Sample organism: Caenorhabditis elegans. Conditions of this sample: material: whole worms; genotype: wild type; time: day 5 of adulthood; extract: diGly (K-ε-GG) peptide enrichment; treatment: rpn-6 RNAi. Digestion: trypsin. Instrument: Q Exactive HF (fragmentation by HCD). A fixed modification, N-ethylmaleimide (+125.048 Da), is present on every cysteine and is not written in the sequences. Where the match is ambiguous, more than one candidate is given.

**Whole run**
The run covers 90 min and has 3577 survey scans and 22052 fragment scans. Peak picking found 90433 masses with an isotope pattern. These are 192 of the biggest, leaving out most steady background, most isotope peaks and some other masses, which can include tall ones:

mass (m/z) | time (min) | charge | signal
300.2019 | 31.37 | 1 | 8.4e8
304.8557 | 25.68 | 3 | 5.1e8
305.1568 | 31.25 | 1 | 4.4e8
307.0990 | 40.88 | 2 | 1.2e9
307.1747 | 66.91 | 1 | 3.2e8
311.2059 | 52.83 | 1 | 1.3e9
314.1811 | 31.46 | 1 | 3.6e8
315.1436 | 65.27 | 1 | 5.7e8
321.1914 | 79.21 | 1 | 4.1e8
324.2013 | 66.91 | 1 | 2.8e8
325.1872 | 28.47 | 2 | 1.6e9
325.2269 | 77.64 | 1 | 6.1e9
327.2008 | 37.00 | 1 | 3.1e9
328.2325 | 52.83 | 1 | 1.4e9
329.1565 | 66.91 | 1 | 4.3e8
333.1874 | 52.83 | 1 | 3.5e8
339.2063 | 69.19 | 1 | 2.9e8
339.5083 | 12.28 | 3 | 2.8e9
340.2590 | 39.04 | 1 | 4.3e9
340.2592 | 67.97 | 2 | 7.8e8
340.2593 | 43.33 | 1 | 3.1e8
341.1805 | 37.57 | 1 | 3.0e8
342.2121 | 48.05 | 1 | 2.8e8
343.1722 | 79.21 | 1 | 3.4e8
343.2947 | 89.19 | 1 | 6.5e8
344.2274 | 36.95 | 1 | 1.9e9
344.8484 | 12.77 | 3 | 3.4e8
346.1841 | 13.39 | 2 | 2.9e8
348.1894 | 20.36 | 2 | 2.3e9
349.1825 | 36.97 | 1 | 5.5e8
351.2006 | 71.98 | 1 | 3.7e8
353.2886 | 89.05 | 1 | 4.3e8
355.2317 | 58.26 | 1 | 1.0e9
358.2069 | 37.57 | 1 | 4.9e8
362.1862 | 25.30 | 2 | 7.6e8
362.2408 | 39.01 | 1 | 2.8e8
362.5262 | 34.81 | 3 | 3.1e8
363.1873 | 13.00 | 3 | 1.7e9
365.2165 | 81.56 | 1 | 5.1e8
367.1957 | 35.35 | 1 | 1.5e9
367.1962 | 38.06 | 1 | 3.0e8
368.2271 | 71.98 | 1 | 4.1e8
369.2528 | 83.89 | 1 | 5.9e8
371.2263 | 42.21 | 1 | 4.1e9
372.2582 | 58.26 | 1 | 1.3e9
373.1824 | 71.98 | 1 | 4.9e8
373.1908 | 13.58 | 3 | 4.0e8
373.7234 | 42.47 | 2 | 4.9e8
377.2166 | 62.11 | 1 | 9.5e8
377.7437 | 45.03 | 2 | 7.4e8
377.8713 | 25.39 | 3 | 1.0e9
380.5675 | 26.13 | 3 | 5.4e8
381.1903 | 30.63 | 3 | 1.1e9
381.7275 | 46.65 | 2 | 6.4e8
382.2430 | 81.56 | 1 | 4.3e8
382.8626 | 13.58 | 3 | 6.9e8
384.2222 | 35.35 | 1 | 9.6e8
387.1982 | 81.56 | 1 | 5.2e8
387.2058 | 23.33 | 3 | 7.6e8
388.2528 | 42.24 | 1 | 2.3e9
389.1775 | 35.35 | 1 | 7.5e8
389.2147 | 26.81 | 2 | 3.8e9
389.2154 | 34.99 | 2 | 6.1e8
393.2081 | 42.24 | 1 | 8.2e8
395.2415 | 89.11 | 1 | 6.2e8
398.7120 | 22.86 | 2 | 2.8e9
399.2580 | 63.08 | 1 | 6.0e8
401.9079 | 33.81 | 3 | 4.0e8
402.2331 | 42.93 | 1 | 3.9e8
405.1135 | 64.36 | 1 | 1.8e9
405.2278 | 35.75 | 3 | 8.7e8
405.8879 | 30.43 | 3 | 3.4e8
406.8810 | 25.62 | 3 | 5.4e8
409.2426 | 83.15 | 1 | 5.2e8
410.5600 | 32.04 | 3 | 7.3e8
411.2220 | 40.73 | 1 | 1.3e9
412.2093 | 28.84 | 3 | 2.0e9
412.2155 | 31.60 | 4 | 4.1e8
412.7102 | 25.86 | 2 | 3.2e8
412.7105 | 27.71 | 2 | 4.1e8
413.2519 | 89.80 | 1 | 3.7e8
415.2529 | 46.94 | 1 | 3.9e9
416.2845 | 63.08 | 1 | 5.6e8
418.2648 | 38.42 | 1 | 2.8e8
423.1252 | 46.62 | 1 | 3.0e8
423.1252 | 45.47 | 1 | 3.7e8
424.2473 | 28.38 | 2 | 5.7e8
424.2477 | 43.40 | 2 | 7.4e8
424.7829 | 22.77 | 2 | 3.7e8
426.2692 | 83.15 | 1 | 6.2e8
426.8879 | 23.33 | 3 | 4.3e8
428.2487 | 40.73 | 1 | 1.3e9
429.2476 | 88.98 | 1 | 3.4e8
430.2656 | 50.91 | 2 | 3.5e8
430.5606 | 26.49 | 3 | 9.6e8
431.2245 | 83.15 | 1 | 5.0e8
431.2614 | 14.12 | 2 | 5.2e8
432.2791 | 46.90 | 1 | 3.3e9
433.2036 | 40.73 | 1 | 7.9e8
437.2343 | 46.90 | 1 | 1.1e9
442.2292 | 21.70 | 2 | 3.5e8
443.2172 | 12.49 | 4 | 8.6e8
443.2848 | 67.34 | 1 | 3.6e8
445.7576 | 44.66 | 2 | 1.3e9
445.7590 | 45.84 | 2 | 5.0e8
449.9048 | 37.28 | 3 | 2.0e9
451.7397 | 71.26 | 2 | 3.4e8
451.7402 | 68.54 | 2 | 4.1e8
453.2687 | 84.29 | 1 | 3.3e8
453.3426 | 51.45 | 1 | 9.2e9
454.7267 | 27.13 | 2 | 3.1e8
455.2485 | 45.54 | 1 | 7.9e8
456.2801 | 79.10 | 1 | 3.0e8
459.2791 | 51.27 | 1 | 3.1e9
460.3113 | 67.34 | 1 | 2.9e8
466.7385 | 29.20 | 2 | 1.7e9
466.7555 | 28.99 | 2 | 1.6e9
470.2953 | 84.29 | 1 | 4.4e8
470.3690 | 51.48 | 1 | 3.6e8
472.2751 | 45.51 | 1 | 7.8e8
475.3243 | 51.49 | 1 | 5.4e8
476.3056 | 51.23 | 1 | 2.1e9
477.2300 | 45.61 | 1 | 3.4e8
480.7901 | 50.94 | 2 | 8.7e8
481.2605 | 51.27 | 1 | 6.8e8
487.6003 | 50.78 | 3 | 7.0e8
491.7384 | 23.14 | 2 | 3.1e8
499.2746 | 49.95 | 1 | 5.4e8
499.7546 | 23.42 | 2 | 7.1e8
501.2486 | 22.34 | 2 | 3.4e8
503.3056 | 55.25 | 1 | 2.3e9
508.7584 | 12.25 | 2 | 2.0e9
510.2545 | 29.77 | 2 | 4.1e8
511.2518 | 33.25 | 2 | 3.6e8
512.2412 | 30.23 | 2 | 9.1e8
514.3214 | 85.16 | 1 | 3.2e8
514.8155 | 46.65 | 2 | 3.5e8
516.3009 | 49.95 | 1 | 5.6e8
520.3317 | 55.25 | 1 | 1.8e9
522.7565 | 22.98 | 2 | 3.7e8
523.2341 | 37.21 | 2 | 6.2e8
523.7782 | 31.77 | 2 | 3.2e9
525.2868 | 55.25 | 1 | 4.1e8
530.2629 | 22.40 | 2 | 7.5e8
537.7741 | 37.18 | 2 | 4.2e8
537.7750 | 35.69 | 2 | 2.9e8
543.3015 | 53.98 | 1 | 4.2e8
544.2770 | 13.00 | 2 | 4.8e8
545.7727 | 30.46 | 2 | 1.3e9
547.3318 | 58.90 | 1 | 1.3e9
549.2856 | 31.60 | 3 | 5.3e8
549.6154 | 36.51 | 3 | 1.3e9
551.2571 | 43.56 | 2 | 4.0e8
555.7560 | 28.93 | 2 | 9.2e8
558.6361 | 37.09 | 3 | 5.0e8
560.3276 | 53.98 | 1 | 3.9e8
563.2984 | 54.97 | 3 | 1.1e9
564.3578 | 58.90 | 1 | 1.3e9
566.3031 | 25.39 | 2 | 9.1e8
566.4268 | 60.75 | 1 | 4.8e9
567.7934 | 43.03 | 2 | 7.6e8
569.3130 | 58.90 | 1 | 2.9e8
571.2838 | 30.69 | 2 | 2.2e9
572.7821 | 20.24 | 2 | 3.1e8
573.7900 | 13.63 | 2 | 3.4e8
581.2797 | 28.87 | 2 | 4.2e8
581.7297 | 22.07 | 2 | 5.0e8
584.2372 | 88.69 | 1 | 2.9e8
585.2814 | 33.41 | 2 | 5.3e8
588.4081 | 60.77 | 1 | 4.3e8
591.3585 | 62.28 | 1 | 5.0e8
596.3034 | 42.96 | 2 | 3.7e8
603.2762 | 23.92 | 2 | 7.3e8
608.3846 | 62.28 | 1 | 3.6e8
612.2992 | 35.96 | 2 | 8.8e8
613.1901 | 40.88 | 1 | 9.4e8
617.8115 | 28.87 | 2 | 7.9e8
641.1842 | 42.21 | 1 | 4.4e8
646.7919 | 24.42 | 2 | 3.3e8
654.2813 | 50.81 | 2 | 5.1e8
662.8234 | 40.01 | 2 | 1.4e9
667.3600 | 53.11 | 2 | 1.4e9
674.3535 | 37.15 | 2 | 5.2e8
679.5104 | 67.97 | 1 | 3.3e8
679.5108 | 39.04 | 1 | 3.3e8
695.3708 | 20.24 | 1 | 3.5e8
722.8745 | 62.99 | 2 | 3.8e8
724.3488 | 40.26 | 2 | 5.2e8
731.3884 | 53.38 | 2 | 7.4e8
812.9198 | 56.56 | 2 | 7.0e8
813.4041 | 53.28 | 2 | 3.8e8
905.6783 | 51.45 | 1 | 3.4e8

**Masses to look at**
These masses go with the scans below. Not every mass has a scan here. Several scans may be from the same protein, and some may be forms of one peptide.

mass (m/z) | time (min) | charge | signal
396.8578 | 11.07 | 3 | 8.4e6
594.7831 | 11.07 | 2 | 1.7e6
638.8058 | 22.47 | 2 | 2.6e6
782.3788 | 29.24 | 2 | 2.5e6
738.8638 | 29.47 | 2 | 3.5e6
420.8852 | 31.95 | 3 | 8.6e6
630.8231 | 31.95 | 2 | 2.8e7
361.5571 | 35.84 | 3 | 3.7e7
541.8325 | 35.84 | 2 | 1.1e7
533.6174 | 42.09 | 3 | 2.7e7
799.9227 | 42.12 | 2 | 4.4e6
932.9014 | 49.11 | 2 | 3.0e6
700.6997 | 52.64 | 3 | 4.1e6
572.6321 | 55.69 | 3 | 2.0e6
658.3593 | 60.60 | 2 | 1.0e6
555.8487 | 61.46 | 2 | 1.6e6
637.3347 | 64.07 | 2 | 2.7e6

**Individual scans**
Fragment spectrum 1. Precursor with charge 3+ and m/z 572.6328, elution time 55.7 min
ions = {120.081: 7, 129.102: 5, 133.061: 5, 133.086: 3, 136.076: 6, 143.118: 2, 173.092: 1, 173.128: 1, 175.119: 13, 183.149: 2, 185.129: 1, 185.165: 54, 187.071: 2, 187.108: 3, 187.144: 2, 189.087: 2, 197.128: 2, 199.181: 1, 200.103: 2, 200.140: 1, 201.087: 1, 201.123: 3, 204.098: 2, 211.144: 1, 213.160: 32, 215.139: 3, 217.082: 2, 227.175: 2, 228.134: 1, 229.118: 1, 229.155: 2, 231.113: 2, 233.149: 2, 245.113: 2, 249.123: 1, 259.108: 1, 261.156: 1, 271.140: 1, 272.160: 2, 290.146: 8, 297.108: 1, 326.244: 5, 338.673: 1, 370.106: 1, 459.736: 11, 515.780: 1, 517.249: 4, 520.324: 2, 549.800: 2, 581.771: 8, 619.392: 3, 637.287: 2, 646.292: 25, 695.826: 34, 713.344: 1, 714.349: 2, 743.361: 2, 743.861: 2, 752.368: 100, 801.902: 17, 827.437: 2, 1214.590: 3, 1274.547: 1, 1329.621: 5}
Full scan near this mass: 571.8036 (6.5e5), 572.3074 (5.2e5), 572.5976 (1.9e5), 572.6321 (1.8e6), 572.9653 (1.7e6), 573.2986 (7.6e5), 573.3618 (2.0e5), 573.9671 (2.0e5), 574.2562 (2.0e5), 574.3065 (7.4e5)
Best candidate: IVLVEEDLERTEDR, probability 99%
Source protein: Tropomyosin isoforms c/e (lev-11, Q27249)
Peaks accounted for:
- 175.119: y1
- 290.146: y2
- 338.673: y5++
- 459.736: y7++
- 517.249: y8++
- 581.771: y9++
- 646.292: y10++
- 695.826: y11++
- 752.368: y12++
- 801.902: y13++
- 213.160: b2
- 326.244: b3
- 1274.547: y10-NH3
- 637.287: y10-H2O++
- 743.361: y12-H2O++
- 743.861: y12-NH3++
- 185.165: a2
- 201.123: internal VE-CO
- 229.118: internal VE

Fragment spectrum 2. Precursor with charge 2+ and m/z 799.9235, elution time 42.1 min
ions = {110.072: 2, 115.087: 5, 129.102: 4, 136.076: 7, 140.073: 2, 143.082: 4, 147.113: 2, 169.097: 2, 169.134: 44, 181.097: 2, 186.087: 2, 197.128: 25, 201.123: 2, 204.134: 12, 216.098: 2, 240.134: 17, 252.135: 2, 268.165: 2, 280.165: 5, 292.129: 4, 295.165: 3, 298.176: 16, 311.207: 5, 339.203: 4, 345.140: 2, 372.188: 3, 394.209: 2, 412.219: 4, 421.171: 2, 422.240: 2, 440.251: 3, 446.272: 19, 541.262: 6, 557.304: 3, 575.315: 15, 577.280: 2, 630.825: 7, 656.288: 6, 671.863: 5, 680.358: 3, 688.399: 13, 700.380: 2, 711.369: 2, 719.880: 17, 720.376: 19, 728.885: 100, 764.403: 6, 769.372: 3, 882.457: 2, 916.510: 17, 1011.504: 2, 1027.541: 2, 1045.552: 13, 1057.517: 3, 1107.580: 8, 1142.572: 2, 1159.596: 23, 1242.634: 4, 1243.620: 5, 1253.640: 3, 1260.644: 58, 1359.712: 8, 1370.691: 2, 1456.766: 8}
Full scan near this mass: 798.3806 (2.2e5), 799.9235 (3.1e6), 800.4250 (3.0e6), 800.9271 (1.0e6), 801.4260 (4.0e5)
Best candidate: AAPVTNEDLLEK[GG]GK, probability 99%
Source protein: Calponin homology domain-containing protein (chdp-1, P91027)
Peaks accounted for:
- 147.113: y1
- 204.134: y2
- 446.272: y3
- 575.315: y4
- 688.399: y5
- 916.510: y7
- 1045.552: y8
- 1159.596: y9
- 1260.644: y10
- 630.825: y10++
- 1359.712: y11
- 680.358: y11++
- 1456.766: y12
- 728.885: y12++
- 764.403: y13++
- 143.082: b2
- 240.134: b3
- 339.203: b4
- 440.251: b5
- 129.102: y1-H2O
- 557.304: y4-H2O
- 1027.541: y8-H2O
- 1142.572: y9-NH3
- 1242.634: y10-H2O
- 1243.620: y10-NH3
- 719.880: y12-H2O++
- 720.376: y12-NH3++
- 422.240: b5-H2O
- 115.087: a2
- 311.207: a4
- 169.097: internal AP
- 169.134: internal PV-CO
- 197.128: internal PV
- 201.123: internal VT
- 216.098: internal TN
- 268.165: internal APV
- 280.165: internal PVT-H2O
- 298.176: internal PVT
- 345.140: internal TNE
- 372.188: internal EK[GG]
- 412.219: internal PVTN
- 541.262: internal PVTNE
- 656.288: internal PVTNED

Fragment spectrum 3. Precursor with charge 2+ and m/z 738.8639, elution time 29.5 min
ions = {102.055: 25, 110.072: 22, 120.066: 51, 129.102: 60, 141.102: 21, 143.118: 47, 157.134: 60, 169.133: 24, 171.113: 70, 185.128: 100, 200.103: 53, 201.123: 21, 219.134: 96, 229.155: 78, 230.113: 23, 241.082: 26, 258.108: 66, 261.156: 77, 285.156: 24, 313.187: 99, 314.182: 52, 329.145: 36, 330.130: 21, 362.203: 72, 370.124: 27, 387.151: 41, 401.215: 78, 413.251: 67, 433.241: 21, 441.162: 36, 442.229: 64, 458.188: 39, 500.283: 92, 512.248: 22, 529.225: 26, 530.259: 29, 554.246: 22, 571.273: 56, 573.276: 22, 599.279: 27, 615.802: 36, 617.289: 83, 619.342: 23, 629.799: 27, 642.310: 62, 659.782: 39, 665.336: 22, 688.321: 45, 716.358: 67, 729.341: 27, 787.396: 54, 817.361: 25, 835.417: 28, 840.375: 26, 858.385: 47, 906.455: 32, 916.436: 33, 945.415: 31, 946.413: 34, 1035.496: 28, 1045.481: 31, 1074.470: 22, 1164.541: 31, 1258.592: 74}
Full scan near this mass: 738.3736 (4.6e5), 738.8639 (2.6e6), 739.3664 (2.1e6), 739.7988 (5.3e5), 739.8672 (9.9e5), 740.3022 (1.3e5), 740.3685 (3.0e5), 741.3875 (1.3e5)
Best candidate: LAQEEASESK[GG]AVT, probability 99%
Source protein: Ankyrin repeat domain-containing protein (C18F10.7, Q18099)
Peaks accounted for:
- 120.066: y1
- 219.134: y2
- 619.342: y5
- 835.417: y7
- 906.455: y8
- 1035.496: y9
- 1164.541: y10
- 185.128: b2
- 313.187: b3
- 442.229: b4
- 571.273: b5
- 642.310: b6
- 729.341: b7
- 858.385: b8
- 945.415: b9
- 1258.592: b11
- 629.799: b11++
- 102.055: y1-H2O
- 201.123: y2-H2O
- 554.246: b5-NH3
- 840.375: b8-H2O
- 157.134: a2
- 329.145: internal AQE
- 330.130: internal EEA
- 387.151: internal QEE
- 401.215: internal SK[GG]A
- 413.251: internal K[GG]AV
- 458.188: internal AQEE
- 500.283: internal SK[GG]AV
- 530.259: internal ESK[GG]A
- 946.413: b9 13C

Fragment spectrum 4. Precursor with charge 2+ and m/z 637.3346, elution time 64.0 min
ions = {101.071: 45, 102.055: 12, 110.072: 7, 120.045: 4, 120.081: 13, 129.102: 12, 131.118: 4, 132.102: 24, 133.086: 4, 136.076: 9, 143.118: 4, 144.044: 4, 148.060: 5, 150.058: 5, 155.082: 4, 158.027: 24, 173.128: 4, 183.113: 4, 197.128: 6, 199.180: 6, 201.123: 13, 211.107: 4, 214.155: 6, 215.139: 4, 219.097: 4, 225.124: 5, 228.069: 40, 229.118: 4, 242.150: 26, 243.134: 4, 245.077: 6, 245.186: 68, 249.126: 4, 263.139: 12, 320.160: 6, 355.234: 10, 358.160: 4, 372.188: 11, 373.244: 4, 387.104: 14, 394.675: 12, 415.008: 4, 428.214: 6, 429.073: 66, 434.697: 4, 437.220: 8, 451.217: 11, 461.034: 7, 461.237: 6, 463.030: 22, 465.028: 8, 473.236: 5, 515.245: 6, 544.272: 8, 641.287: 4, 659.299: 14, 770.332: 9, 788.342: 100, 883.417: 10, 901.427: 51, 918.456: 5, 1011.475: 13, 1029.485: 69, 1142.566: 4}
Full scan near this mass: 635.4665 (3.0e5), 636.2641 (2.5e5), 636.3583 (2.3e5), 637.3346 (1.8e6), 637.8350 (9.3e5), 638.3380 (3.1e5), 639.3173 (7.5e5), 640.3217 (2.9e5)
Best candidate: K[GG]ETADELQLL, probability 99%
Source protein: TOM1-like protein 2 (tmyb-1, Q95QX5)
Peaks accounted for:
- 132.102: y1
- 245.186: y2
- 373.244: y3
- 372.188: b2
- 473.236: b3
- 544.272: b4
- 659.299: b5
- 788.342: b6
- 394.675: b6++
- 901.427: b7
- 451.217: b7++
- 1029.485: b8
- 515.245: b8++
- 1142.566: b9
- 355.234: y3-H2O
- 641.287: b5-H2O
- 770.332: b6-H2O
- 883.417: b7-H2O
- 1011.475: b8-H2O
- 214.155: internal LQ-CO
- 215.139: internal EL-CO
- 225.124: internal EL-H2O
- 242.150: internal LQ
- 243.134: internal EL
- 245.077: internal DE
- 358.160: internal DEL
- 101.071: Q immonium
- 102.055: E immonium

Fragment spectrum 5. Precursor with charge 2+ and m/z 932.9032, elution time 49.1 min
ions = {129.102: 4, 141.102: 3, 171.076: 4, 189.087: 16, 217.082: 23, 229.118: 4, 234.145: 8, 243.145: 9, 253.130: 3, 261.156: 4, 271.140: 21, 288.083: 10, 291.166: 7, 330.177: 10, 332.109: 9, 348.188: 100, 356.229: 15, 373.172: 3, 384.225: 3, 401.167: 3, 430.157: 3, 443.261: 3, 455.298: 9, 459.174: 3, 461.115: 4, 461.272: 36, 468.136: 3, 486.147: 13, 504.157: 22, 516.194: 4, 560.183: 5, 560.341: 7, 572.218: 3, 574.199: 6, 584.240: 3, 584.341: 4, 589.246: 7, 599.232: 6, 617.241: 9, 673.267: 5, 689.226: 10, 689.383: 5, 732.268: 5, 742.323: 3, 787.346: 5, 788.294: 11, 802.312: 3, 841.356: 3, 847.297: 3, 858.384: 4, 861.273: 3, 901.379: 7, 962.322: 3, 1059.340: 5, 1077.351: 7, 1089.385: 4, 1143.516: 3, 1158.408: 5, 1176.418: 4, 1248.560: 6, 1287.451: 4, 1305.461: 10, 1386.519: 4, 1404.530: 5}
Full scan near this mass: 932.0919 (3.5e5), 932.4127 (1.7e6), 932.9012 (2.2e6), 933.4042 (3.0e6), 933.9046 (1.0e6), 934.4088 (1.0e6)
Best candidate: SEDGDIDDDDVEVIK[GG]S, probability 99%
Source protein: Heme transporter hrg-4 (hrg-4, Q20106)
Peaks accounted for:
- 348.188: y2
- 461.272: y3
- 560.341: y4
- 689.383: y5
- 1248.560: y10
- 217.082: b2
- 332.109: b3
- 504.157: b5
- 617.241: b6
- 732.268: b7
- 847.297: b8
- 962.322: b9
- 1077.351: b10
- 1176.418: b11
- 1305.461: b12
- 1404.530: b13
- 330.177: y2-H2O
- 443.261: y3-H2O
- 486.147: b5-H2O
- 599.232: b6-H2O
- 1059.340: b10-H2O
- 1158.408: b11-H2O
- 1287.451: b12-H2O
- 1386.519: b13-H2O
- 189.087: a2
- 589.246: a6
- 229.118: internal DI
- 288.083: internal DGD
- 356.229: internal IK[GG]
- 401.167: internal DGDI
- 455.298: internal VIK[GG]
- 459.174: internal DIDD
- 461.115: internal DDDD
- 584.341: internal EVIK[GG]

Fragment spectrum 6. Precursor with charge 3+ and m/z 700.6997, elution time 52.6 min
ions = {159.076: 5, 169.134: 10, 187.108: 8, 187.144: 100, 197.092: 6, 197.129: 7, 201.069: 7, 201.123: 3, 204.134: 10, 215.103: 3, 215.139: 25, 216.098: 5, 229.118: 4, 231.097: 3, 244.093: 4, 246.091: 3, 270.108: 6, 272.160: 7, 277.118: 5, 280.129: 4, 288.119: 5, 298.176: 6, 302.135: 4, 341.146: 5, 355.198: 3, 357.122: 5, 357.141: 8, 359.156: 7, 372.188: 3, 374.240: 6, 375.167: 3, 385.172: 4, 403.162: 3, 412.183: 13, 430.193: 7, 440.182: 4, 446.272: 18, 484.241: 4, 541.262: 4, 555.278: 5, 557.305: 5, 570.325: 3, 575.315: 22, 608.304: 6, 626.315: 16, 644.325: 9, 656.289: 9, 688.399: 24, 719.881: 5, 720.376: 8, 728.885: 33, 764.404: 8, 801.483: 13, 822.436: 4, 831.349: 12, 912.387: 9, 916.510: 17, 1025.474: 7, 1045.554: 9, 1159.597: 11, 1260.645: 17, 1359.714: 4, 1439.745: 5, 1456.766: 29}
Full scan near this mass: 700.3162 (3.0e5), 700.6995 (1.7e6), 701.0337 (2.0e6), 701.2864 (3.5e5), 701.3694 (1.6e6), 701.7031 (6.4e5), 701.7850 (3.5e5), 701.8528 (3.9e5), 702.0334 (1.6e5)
Against scan 2, this peptide measures about 501.24 Da heavier. Recurring here: scan 2's y7, y8, y9, y10, y11, y12, y12++ and y13++. Moved by the same mass: that scan's b2 to 644.325 (b7 here).
Best candidate: TLGTEAAPVTNEDLLEK[GG]GK, probability 99%
Source protein: Calponin homology domain-containing protein (chdp-1, P91027)
Peaks accounted for:
- 204.134: y2
- 446.272: y3
- 575.315: y4
- 688.399: y5
- 801.483: y6
- 916.510: y7
- 1045.554: y8
- 1159.597: y9
- 1260.645: y10
- 1359.714: y11
- 1456.766: y12
- 728.885: y12++
- 764.404: y13++
- 215.139: b2
- 272.160: b3
- 644.325: b7
- 187.108: y2-NH3
- 557.305: y4-H2O
- 1439.745: y12-NH3
- 719.881: y12-H2O++
- 720.376: y12-NH3++
- 197.129: b2-H2O
- 355.198: b4-H2O
- 484.241: b5-H2O
- 555.278: b6-H2O
- 626.315: b7-H2O
- 822.436: b9-H2O
- 187.144: a2
- 159.076: internal GT
- 201.123: internal VT
- 216.098: internal TN
- 229.118: internal DL
- 231.097: internal TE
- 244.093: internal NE
- 270.108: internal GTE-H2O
- 288.119: internal GTE
- 298.176: internal PVT
- 302.135: internal TEA
- 359.156: internal GTEA
- 372.188: internal EK[GG]
- 541.262: internal PVTNE
- 656.289: internal PVTNED

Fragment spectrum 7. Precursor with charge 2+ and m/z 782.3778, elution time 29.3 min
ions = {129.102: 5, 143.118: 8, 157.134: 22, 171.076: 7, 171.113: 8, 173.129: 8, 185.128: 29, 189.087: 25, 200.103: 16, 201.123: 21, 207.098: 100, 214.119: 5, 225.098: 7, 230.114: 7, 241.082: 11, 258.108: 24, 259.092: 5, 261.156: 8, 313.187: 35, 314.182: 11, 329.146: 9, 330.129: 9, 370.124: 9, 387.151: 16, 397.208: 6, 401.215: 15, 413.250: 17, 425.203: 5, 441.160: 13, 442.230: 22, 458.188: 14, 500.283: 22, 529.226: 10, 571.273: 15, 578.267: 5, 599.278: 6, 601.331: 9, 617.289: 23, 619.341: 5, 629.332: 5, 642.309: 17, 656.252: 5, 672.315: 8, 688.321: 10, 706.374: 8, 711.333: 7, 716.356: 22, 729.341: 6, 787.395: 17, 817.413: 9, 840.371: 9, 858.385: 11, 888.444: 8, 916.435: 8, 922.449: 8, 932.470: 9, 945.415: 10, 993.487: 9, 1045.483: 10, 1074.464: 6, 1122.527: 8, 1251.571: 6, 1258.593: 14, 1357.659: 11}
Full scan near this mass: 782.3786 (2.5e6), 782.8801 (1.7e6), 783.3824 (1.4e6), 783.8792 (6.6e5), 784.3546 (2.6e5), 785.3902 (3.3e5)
Against scan 3, this peptide measures about 87.03 Da heavier. The peaks in common include scan 3's b3, b4, b5, b6, b7, b8, b9 and b11. Moved by the same mass: that scan's y1 to 207.098 (y2 here), y5 to 706.374 (y6 here), y7 to 922.449 (y8 here), y8 to 993.487 (y9 here), y9 to 1122.527 (y10 here).
Best candidate: LAQEEASESK[GG]AVTS, probability 99%
Source protein: Ankyrin repeat domain-containing protein (C18F10.7, Q18099)
Peaks accounted for:
- 207.098: y2
- 619.341: y5
- 706.374: y6
- 922.449: y8
- 993.487: y9
- 1122.527: y10
- 1251.571: y11
- 185.128: b2
- 313.187: b3
- 442.230: b4
- 571.273: b5
- 642.309: b6
- 729.341: b7
- 858.385: b8
- 945.415: b9
- 1258.593: b11
- 1357.659: b12
- 189.087: y2-H2O
- 601.331: y5-H2O
- 817.413: y7-H2O
- 617.289: y11-H2O++
- 425.203: b4-NH3
- 711.333: b7-H2O
- 840.371: b8-H2O
- 157.134: a2
- 143.118: internal AV-CO
- 171.113: internal AV
- 173.129: internal VT-CO
- 200.103: internal AQ
- 201.123: internal VT
- 230.114: internal QE-CO
- 241.082: internal EE-H2O
- 258.108: internal QE
- 259.092: internal EE
- 314.182: internal K[GG]A
- 329.146: internal AQE
- 330.129: internal EEA
- 387.151: internal QEE
- 401.215: internal SK[GG]A
- 413.250: internal K[GG]AV
- 458.188: internal AQEE
- 500.283: internal SK[GG]AV

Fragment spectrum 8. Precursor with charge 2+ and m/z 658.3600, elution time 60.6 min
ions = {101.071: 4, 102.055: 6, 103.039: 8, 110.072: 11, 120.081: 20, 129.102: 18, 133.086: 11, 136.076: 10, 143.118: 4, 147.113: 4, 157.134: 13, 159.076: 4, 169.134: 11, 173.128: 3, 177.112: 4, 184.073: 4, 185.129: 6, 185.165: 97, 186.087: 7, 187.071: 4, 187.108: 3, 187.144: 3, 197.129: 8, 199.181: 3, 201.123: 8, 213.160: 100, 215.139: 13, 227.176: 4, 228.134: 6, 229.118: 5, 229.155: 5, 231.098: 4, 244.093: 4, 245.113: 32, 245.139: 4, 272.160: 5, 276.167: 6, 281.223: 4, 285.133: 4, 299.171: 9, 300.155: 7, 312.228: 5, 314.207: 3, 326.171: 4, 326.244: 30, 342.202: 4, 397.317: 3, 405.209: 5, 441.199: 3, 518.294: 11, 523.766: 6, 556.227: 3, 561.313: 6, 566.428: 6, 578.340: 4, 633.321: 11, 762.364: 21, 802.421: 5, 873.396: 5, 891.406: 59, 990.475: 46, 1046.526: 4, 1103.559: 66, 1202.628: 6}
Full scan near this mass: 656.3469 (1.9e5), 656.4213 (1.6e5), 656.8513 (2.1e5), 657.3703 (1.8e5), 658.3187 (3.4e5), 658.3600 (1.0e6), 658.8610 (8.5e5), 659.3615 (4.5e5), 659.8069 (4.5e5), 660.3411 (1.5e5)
Best candidate: IVLVEEDLERT, probability 99%
Source protein: Tropomyosin isoforms c/e (lev-11, Q27249)
Peaks accounted for:
- 276.167: y2
- 405.209: y3
- 518.294: y4
- 633.321: y5
- 762.364: y6
- 891.406: y7
- 990.475: y8
- 1103.559: y9
- 1202.628: y10
- 213.160: b2
- 326.244: b3
- 102.055: y1-H2O
- 873.396: y7-H2O
- 185.165: a2
- 201.123: internal VE-CO
- 229.118: internal VE
- 312.228: internal VLV
- 342.202: internal LVE

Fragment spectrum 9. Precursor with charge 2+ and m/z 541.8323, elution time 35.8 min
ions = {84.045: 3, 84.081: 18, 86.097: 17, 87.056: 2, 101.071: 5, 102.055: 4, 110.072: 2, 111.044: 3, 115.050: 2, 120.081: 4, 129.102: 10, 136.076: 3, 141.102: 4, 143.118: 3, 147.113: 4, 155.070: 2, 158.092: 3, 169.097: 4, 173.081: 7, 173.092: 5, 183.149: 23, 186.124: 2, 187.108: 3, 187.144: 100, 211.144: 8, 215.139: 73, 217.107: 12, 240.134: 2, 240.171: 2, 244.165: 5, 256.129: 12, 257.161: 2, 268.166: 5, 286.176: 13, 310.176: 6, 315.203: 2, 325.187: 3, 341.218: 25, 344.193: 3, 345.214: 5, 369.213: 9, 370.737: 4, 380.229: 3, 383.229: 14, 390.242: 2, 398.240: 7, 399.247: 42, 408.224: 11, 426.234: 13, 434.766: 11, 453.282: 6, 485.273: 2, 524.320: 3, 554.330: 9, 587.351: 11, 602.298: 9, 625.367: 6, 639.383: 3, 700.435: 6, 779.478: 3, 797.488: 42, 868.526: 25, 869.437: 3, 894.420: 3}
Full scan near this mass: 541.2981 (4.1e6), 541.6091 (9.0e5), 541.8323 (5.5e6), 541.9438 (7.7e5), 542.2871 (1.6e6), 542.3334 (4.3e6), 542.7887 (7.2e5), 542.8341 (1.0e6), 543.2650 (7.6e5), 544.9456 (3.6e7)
Best candidate: TLAPIK[GG]TPK, probability 99%
Source protein: TOM1-like protein 2 (tmyb-1, Q95QX5)
Peaks accounted for:
- 147.113: y1
- 244.165: y2
- 345.214: y3
- 587.351: y4
- 700.435: y5
- 797.488: y6
- 399.247: y6++
- 868.526: y7
- 434.766: y7++
- 215.139: b2
- 286.176: b3
- 383.229: b4
- 129.102: y1-H2O
- 779.478: y6-H2O
- 390.242: y6-H2O++
- 268.166: b3-H2O
- 187.144: a2
- 141.102: internal AP-CO
- 169.097: internal AP
- 183.149: internal PI-CO
- 211.144: internal PI
- 344.193: internal K[GG]T
- 453.282: internal PIK[GG]
- 524.320: internal APIK[GG]
- 554.330: internal PIK[GG]T
- 84.081: K-NH3 immonium
- 86.097: L/I immonium

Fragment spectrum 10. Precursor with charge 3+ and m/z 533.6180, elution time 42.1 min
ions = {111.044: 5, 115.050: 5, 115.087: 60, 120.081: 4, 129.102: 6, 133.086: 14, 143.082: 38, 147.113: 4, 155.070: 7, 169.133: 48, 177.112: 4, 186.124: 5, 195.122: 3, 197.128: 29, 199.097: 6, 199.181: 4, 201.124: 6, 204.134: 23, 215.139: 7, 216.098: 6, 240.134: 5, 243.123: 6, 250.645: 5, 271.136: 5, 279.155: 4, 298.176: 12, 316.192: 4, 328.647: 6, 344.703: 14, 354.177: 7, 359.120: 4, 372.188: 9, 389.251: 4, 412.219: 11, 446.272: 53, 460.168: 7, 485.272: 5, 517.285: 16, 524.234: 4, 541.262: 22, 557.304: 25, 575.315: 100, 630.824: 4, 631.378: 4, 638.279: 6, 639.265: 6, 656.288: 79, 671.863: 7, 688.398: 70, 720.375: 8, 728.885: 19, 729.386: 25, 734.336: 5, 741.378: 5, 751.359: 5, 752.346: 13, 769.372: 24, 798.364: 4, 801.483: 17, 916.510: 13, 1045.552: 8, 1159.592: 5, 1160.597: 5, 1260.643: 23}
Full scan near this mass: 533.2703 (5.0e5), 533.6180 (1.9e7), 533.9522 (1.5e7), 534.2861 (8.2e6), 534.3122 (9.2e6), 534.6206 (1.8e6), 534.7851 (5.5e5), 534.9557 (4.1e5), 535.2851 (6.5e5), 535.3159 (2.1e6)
The same neutral mass as scan 2, in a different charge state and at about the same time. Recurring here: scan 2's y4, y5, y7, y8, y9, y10, y10++ and y12++.
Best candidate: AAPVTNEDLLEK[GG]GK, probability 99%
Source protein: Calponin homology domain-containing protein (chdp-1, P91027)
Peaks accounted for:
- 147.113: y1
- 204.134: y2
- 446.272: y3
- 575.315: y4
- 688.398: y5
- 344.703: y5++
- 801.483: y6
- 916.510: y7
- 1045.552: y8
- 1159.592: y9
- 1260.643: y10
- 630.824: y10++
- 728.885: y12++
- 143.082: b2
- 240.134: b3
- 798.364: b8
- 129.102: y1-H2O
- 186.124: y2-H2O
- 557.304: y4-H2O
- 279.155: y4-H2O++
- 720.375: y12-NH3++
- 115.087: a2
- 169.133: internal PV-CO
- 197.128: internal PV
- 201.124: internal VT
- 216.098: internal TN
- 298.176: internal PVT
- 354.177: internal EK[GG]-H2O
- 359.120: internal NED
- 372.188: internal EK[GG]
- 412.219: internal PVTN
- 460.168: internal TNED
- 485.272: internal LEK[GG]
- 541.262: internal PVTNE
- 656.288: internal PVTNED
- 729.386: y12++ 13C
- 1160.597: y9 13C

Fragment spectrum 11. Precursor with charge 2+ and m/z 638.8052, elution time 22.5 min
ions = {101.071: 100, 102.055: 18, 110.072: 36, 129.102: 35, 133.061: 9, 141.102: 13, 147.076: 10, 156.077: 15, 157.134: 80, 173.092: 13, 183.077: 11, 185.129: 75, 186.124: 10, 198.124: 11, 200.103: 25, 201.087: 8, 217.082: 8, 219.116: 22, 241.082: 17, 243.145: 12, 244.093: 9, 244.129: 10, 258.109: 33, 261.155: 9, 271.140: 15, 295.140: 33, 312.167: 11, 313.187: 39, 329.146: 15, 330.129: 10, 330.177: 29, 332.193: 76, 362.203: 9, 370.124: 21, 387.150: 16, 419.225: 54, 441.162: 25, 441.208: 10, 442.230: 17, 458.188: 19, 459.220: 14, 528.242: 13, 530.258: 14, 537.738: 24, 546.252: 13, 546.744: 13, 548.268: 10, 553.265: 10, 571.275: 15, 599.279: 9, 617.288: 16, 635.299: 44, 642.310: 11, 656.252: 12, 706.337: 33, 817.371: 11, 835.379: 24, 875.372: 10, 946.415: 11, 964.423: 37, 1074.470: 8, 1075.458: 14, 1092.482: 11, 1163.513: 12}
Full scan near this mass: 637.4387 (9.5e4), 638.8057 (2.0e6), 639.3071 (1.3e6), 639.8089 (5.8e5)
Relative to scan 3, the neutral mass is about 200.12 Da lighter. The peaks in common include that scan's b2, b3, b4, b5 and b6. Moved by the same mass: scan 3's y5 to 419.225 (y3 here), y7 to 635.299 (y5 here), y8 to 706.337 (y6 here), y9 to 835.379 (y7 here), y10 to 964.423 (y8 here).
Best candidate: LAQEEASESK[GG]A, probability 99%
Source protein: Ankyrin repeat domain-containing protein (C18F10.7, Q18099)
Peaks accounted for:
- 332.193: y2
- 419.225: y3
- 548.268: y4
- 635.299: y5
- 706.337: y6
- 835.379: y7
- 964.423: y8
- 1092.482: y9
- 546.744: y9++
- 1163.513: y10
- 185.129: b2
- 313.187: b3
- 442.230: b4
- 571.275: b5
- 642.310: b6
- 530.258: y4-H2O
- 617.288: y5-H2O
- 817.371: y7-H2O
- 946.415: y8-H2O
- 1074.470: y9-H2O
- 1075.458: y9-NH3
- 537.738: y9-H2O++
- 553.265: b5-H2O
- 157.134: a2
- 173.092: internal EA-CO
- 183.077: internal EA-H2O
- 200.103: internal AQ
- 201.087: internal EA
- 217.082: internal SE
- 258.109: internal QE
- 312.167: internal SK[GG]-H2O
- 329.146: internal AQE
- 330.129: internal EEA
- 330.177: internal SK[GG]
- 387.150: internal QEE
- 441.208: internal ESK[GG]-H2O
- 458.188: internal AQEE
- 459.220: internal ESK[GG]
- 546.252: internal SESK[GG]
- 101.071: Q immonium
- 102.055: E immonium

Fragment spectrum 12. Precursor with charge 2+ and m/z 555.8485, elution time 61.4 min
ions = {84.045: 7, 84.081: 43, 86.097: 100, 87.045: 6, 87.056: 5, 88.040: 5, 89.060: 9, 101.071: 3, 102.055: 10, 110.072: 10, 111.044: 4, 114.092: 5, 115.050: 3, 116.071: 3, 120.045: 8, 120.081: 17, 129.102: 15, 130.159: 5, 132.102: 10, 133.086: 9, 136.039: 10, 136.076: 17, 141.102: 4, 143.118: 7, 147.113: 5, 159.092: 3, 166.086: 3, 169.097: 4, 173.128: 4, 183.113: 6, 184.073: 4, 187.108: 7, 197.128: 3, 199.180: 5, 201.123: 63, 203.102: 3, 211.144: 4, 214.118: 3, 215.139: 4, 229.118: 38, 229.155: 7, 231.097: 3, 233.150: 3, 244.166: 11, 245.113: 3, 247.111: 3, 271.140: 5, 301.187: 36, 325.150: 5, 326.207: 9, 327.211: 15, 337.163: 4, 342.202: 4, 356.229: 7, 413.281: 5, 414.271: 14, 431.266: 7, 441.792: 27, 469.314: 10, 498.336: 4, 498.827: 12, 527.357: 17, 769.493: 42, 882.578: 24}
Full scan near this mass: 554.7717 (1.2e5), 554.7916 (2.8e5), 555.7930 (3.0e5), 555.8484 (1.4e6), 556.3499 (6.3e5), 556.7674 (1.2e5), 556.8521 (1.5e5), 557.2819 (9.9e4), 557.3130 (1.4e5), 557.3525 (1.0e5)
Best candidate: DLIK[GG]LIGPK, probability 99%
Source protein: TOM1-like protein 2 (tmyb-1, Q95QX5)
Peaks accounted for:
- 147.113: y1
- 244.166: y2
- 301.187: y3
- 414.271: y4
- 527.357: y5
- 769.493: y6
- 882.578: y7
- 441.792: y7++
- 498.336: y8++
- 229.118: b2
- 342.202: b3
- 129.102: y1-H2O
- 88.040: a1
- 201.123: a2
- 356.229: internal IK[GG]
- 469.314: internal LIK[GG]
- 84.081: K-NH3 immonium
- 86.097: L/I immonium

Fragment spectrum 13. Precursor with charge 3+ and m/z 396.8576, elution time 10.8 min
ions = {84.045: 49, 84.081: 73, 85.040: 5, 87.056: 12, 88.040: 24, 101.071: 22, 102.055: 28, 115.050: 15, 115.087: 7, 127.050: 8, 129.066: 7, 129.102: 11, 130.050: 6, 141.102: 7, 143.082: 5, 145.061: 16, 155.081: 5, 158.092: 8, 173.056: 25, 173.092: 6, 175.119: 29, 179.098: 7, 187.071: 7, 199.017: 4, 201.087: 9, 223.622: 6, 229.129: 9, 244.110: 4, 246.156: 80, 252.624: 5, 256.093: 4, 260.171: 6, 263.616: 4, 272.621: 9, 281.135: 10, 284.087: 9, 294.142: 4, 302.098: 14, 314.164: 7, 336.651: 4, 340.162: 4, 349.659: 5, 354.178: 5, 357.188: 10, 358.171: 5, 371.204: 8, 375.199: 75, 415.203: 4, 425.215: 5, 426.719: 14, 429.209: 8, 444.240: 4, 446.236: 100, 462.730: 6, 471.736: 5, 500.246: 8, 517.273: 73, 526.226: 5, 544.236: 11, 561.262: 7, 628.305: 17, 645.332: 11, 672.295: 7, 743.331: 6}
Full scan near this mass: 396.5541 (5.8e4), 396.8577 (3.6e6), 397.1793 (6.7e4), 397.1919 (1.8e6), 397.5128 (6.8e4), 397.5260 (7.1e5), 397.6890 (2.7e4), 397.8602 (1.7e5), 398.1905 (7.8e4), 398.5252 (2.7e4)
Best candidate: DGEK[GG]QAAEAR, probability 99%
Source protein: TOM1-like protein 2 (tmyb-1, Q95QX5)
Peaks accounted for:
- 175.119: y1
- 246.156: y2
- 375.199: y3
- 446.236: y4
- 223.622: y4++
- 517.273: y5
- 645.332: y6
- 444.240: y7++
- 173.056: b2
- 302.098: b3
- 544.236: b4
- 272.621: b4++
- 672.295: b5
- 336.651: b5++
- 743.331: b6
- 158.092: y1-NH3
- 229.129: y2-NH3
- 357.188: y3-H2O
- 358.171: y3-NH3
- 179.098: y3-H2O++
- 429.209: y4-NH3
- 500.246: y5-NH3
- 628.305: y6-NH3
- 314.164: y6-H2O++
- 284.087: b3-H2O
- 526.226: b4-H2O
- 263.616: b4-H2O++
- 88.040: a1
- 145.061: a2
- 115.087: internal AA-CO
- 143.082: internal AA
- 173.092: internal AE-CO
- 187.071: internal GE
- 201.087: internal AE
- 371.204: internal K[GG]Q
- 84.045: E-H2O immonium
- 101.071: Q immonium
- 102.055: E immonium

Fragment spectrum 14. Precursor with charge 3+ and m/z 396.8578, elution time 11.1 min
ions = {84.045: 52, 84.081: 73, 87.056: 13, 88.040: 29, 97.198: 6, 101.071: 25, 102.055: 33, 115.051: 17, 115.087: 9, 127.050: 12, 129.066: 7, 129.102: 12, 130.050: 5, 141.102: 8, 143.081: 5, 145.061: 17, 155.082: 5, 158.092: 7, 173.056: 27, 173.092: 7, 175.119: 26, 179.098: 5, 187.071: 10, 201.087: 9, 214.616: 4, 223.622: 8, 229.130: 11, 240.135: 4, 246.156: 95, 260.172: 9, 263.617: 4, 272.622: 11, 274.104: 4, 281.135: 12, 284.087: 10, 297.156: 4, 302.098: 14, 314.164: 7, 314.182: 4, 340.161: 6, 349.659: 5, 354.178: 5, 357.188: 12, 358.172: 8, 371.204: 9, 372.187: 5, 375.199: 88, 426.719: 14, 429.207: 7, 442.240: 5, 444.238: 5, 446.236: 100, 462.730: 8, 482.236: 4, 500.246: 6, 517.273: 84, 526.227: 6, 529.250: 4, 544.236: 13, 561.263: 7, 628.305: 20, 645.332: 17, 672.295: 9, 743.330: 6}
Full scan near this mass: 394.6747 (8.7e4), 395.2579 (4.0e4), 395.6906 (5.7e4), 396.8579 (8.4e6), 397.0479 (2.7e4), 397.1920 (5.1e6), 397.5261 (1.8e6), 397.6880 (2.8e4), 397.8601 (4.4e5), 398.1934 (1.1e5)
Same precursor as scan 13 and at about the same time. The peaks in common include scan 13's y1, y2, y3, y4, y4++, y5, y6 and y7++.
Best candidate: DGEK[GG]QAAEAR, probability 99%
Source protein: TOM1-like protein 2 (tmyb-1, Q95QX5)
Peaks accounted for:
- 175.119: y1
- 246.156: y2
- 375.199: y3
- 446.236: y4
- 223.622: y4++
- 517.273: y5
- 645.332: y6
- 444.238: y7++
- 173.056: b2
- 302.098: b3
- 544.236: b4
- 272.622: b4++
- 672.295: b5
- 743.330: b6
- 158.092: y1-NH3
- 229.130: y2-NH3
- 357.188: y3-H2O
- 358.172: y3-NH3
- 179.098: y3-H2O++
- 429.207: y4-NH3
- 214.616: y4-H2O++
- 500.246: y5-NH3
- 628.305: y6-NH3
- 314.164: y6-H2O++
- 284.087: b3-H2O
- 526.227: b4-H2O
- 263.617: b4-H2O++
- 88.040: a1
- 145.061: a2
- 274.104: a3
- 115.087: internal AA-CO
- 143.081: internal AA
- 173.092: internal AE-CO
- 187.071: internal GE
- 201.087: internal AE
- 354.178: internal EK[GG]-H2O
- 371.204: internal K[GG]Q
- 372.187: internal EK[GG]
- 442.240: internal K[GG]QA
- 84.045: E-H2O immonium
- 101.071: Q immonium
- 102.055: E immonium

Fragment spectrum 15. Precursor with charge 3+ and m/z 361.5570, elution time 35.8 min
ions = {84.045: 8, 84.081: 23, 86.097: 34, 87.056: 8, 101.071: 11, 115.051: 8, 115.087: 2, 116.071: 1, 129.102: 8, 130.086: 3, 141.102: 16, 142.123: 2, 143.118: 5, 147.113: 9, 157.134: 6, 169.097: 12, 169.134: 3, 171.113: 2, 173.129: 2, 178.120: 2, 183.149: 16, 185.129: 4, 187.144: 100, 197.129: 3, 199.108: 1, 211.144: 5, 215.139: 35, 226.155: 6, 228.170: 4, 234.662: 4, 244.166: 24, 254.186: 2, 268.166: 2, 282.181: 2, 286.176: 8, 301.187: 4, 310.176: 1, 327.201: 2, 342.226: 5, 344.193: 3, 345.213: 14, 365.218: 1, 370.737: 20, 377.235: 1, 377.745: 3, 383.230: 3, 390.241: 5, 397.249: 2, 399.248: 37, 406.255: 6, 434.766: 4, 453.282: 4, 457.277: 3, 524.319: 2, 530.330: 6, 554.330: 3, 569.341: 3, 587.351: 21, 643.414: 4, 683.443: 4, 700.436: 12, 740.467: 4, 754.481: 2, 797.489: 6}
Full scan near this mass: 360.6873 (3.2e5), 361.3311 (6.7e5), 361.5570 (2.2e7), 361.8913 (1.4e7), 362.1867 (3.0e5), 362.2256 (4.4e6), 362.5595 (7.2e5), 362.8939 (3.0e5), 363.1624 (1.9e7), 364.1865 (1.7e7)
Same neutral mass as scan 9, at another charge and at about the same time. Shared peaks include that scan's y1, y2, y3, y4, y5, y6, y6++ and y7++.
Best candidate: TLAPIK[GG]TPK, probability 99%
Source protein: TOM1-like protein 2 (tmyb-1, Q95QX5)
Peaks accounted for:
- 147.113: y1
- 244.166: y2
- 345.213: y3
- 587.351: y4
- 700.436: y5
- 797.489: y6
- 399.248: y6++
- 434.766: y7++
- 215.139: b2
- 286.176: b3
- 383.230: b4
- 129.102: y1-H2O
- 130.086: y1-NH3
- 226.155: y2-H2O
- 327.201: y3-H2O
- 569.341: y4-H2O
- 390.241: y6-H2O++
- 197.129: b2-H2O
- 268.166: b3-H2O
- 365.218: b4-H2O
- 187.144: a2
- 141.102: internal AP-CO
- 157.134: internal LA-CO
- 169.097: internal AP
- 171.113: internal TP-CO
- 183.149: internal PI-CO
- 185.129: internal LA
- 199.108: internal TP
- 211.144: internal PI
- 282.181: internal LAP
- 344.193: internal K[GG]T
- 453.282: internal PIK[GG]
- 457.277: internal IK[GG]T
- 524.319: internal APIK[GG]
- 554.330: internal PIK[GG]T
- 84.081: K-NH3 immonium
- 86.097: L/I immonium

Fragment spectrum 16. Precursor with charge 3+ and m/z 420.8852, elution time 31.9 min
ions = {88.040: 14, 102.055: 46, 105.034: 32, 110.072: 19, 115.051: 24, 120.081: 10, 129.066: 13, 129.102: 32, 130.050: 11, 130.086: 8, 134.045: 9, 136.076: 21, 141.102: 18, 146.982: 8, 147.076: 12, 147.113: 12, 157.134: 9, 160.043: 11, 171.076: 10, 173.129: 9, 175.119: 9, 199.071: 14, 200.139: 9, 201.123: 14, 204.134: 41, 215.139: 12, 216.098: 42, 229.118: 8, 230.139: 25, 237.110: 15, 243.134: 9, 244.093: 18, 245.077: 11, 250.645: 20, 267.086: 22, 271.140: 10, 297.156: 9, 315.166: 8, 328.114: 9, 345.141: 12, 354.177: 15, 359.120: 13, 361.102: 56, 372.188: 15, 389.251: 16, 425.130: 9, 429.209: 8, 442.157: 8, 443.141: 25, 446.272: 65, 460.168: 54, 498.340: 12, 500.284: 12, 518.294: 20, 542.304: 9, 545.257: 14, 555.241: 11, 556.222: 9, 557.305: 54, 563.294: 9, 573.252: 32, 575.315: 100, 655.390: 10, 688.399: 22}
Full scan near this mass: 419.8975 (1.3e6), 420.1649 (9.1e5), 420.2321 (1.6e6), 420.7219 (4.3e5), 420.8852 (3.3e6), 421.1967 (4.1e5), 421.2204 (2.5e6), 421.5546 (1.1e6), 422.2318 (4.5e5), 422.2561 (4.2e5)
Compared with scan 10, the neutral mass is about 338.20 Da lighter. Shared peaks include that scan's y1, y2, y3, y4 and y5. Moved by the same mass: that scan's b8 to 460.168 (b4 here).
Best candidate: TNEDLLEK[GG]GK, probability 99%
Source protein: Calponin homology domain-containing protein (chdp-1, P91027)
Peaks accounted for:
- 147.113: y1
- 204.134: y2
- 446.272: y3
- 575.315: y4
- 688.399: y5
- 216.098: b2
- 345.141: b3
- 460.168: b4
- 573.252: b5
- 129.102: y1-H2O
- 130.086: y1-NH3
- 557.305: y4-H2O
- 199.071: b2-NH3
- 328.114: b3-NH3
- 442.157: b4-H2O
- 443.141: b4-NH3
- 555.241: b5-H2O
- 556.222: b5-NH3
- 545.257: a5
- 201.123: internal DL-CO
- 215.139: internal LE-CO
- 229.118: internal DL
- 243.134: internal LE
- 244.093: internal NE
- 245.077: internal ED
- 354.177: internal EK[GG]-H2O
- 359.120: internal NED
- 372.188: internal EK[GG]
- 429.209: internal EK[GG]G
- 88.040: D immonium
- 102.055: E immonium

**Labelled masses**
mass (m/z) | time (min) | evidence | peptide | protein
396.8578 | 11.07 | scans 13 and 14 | DGEK[GG]QAAEAR | tmyb-1
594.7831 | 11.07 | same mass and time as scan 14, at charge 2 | DGEK[GG]QAAEAR | tmyb-1
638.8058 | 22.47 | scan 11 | LAQEEASESK[GG]A | C18F10.7
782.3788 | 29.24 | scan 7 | LAQEEASESK[GG]AVTS | C18F10.7
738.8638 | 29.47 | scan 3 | LAQEEASESK[GG]AVT | C18F10.7
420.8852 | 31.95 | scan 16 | TNEDLLEK[GG]GK | chdp-1
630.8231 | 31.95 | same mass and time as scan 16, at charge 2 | TNEDLLEK[GG]GK | chdp-1
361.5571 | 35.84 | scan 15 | TLAPIK[GG]TPK | tmyb-1
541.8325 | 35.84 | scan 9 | TLAPIK[GG]TPK | tmyb-1
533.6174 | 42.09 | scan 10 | AAPVTNEDLLEK[GG]GK | chdp-1
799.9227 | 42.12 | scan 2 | AAPVTNEDLLEK[GG]GK | chdp-1
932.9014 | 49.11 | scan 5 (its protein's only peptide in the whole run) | SEDGDIDDDDVEVIK[GG]S | hrg-4 (rests on one peptide)
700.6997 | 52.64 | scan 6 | TLGTEAAPVTNEDLLEK[GG]GK | chdp-1
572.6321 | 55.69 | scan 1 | IVLVEEDLERTEDR | lev-11
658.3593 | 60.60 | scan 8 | IVLVEEDLERT | lev-11
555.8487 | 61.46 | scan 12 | DLIK[GG]LIGPK | tmyb-1
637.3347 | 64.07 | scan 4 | K[GG]ETADELQLL | tmyb-1

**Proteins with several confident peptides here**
- Scans 1 and 8: 2 peptides of Tropomyosin isoforms c/e (lev-11, Q27249). These scans cover residues 64-77 of its 256 residues.
- Scans 2, 6, 10 and 16: 3 peptides of Calponin homology domain-containing protein (chdp-1, P91027). These scans cover residues 211-229 of its 338 residues.
- Scans 3, 7 and 11: 3 peptides of Ankyrin repeat domain-containing protein (C18F10.7, Q18099). These scans cover residues 294-307 of its 582 residues.
- Scans 4, 9, 12, 13, 14 and 15: 4 peptides of TOM1-like protein 2 (tmyb-1, Q95QX5). These scans cover residues 126-134, 186-194, 279-288 and 340-349 of its 437 residues.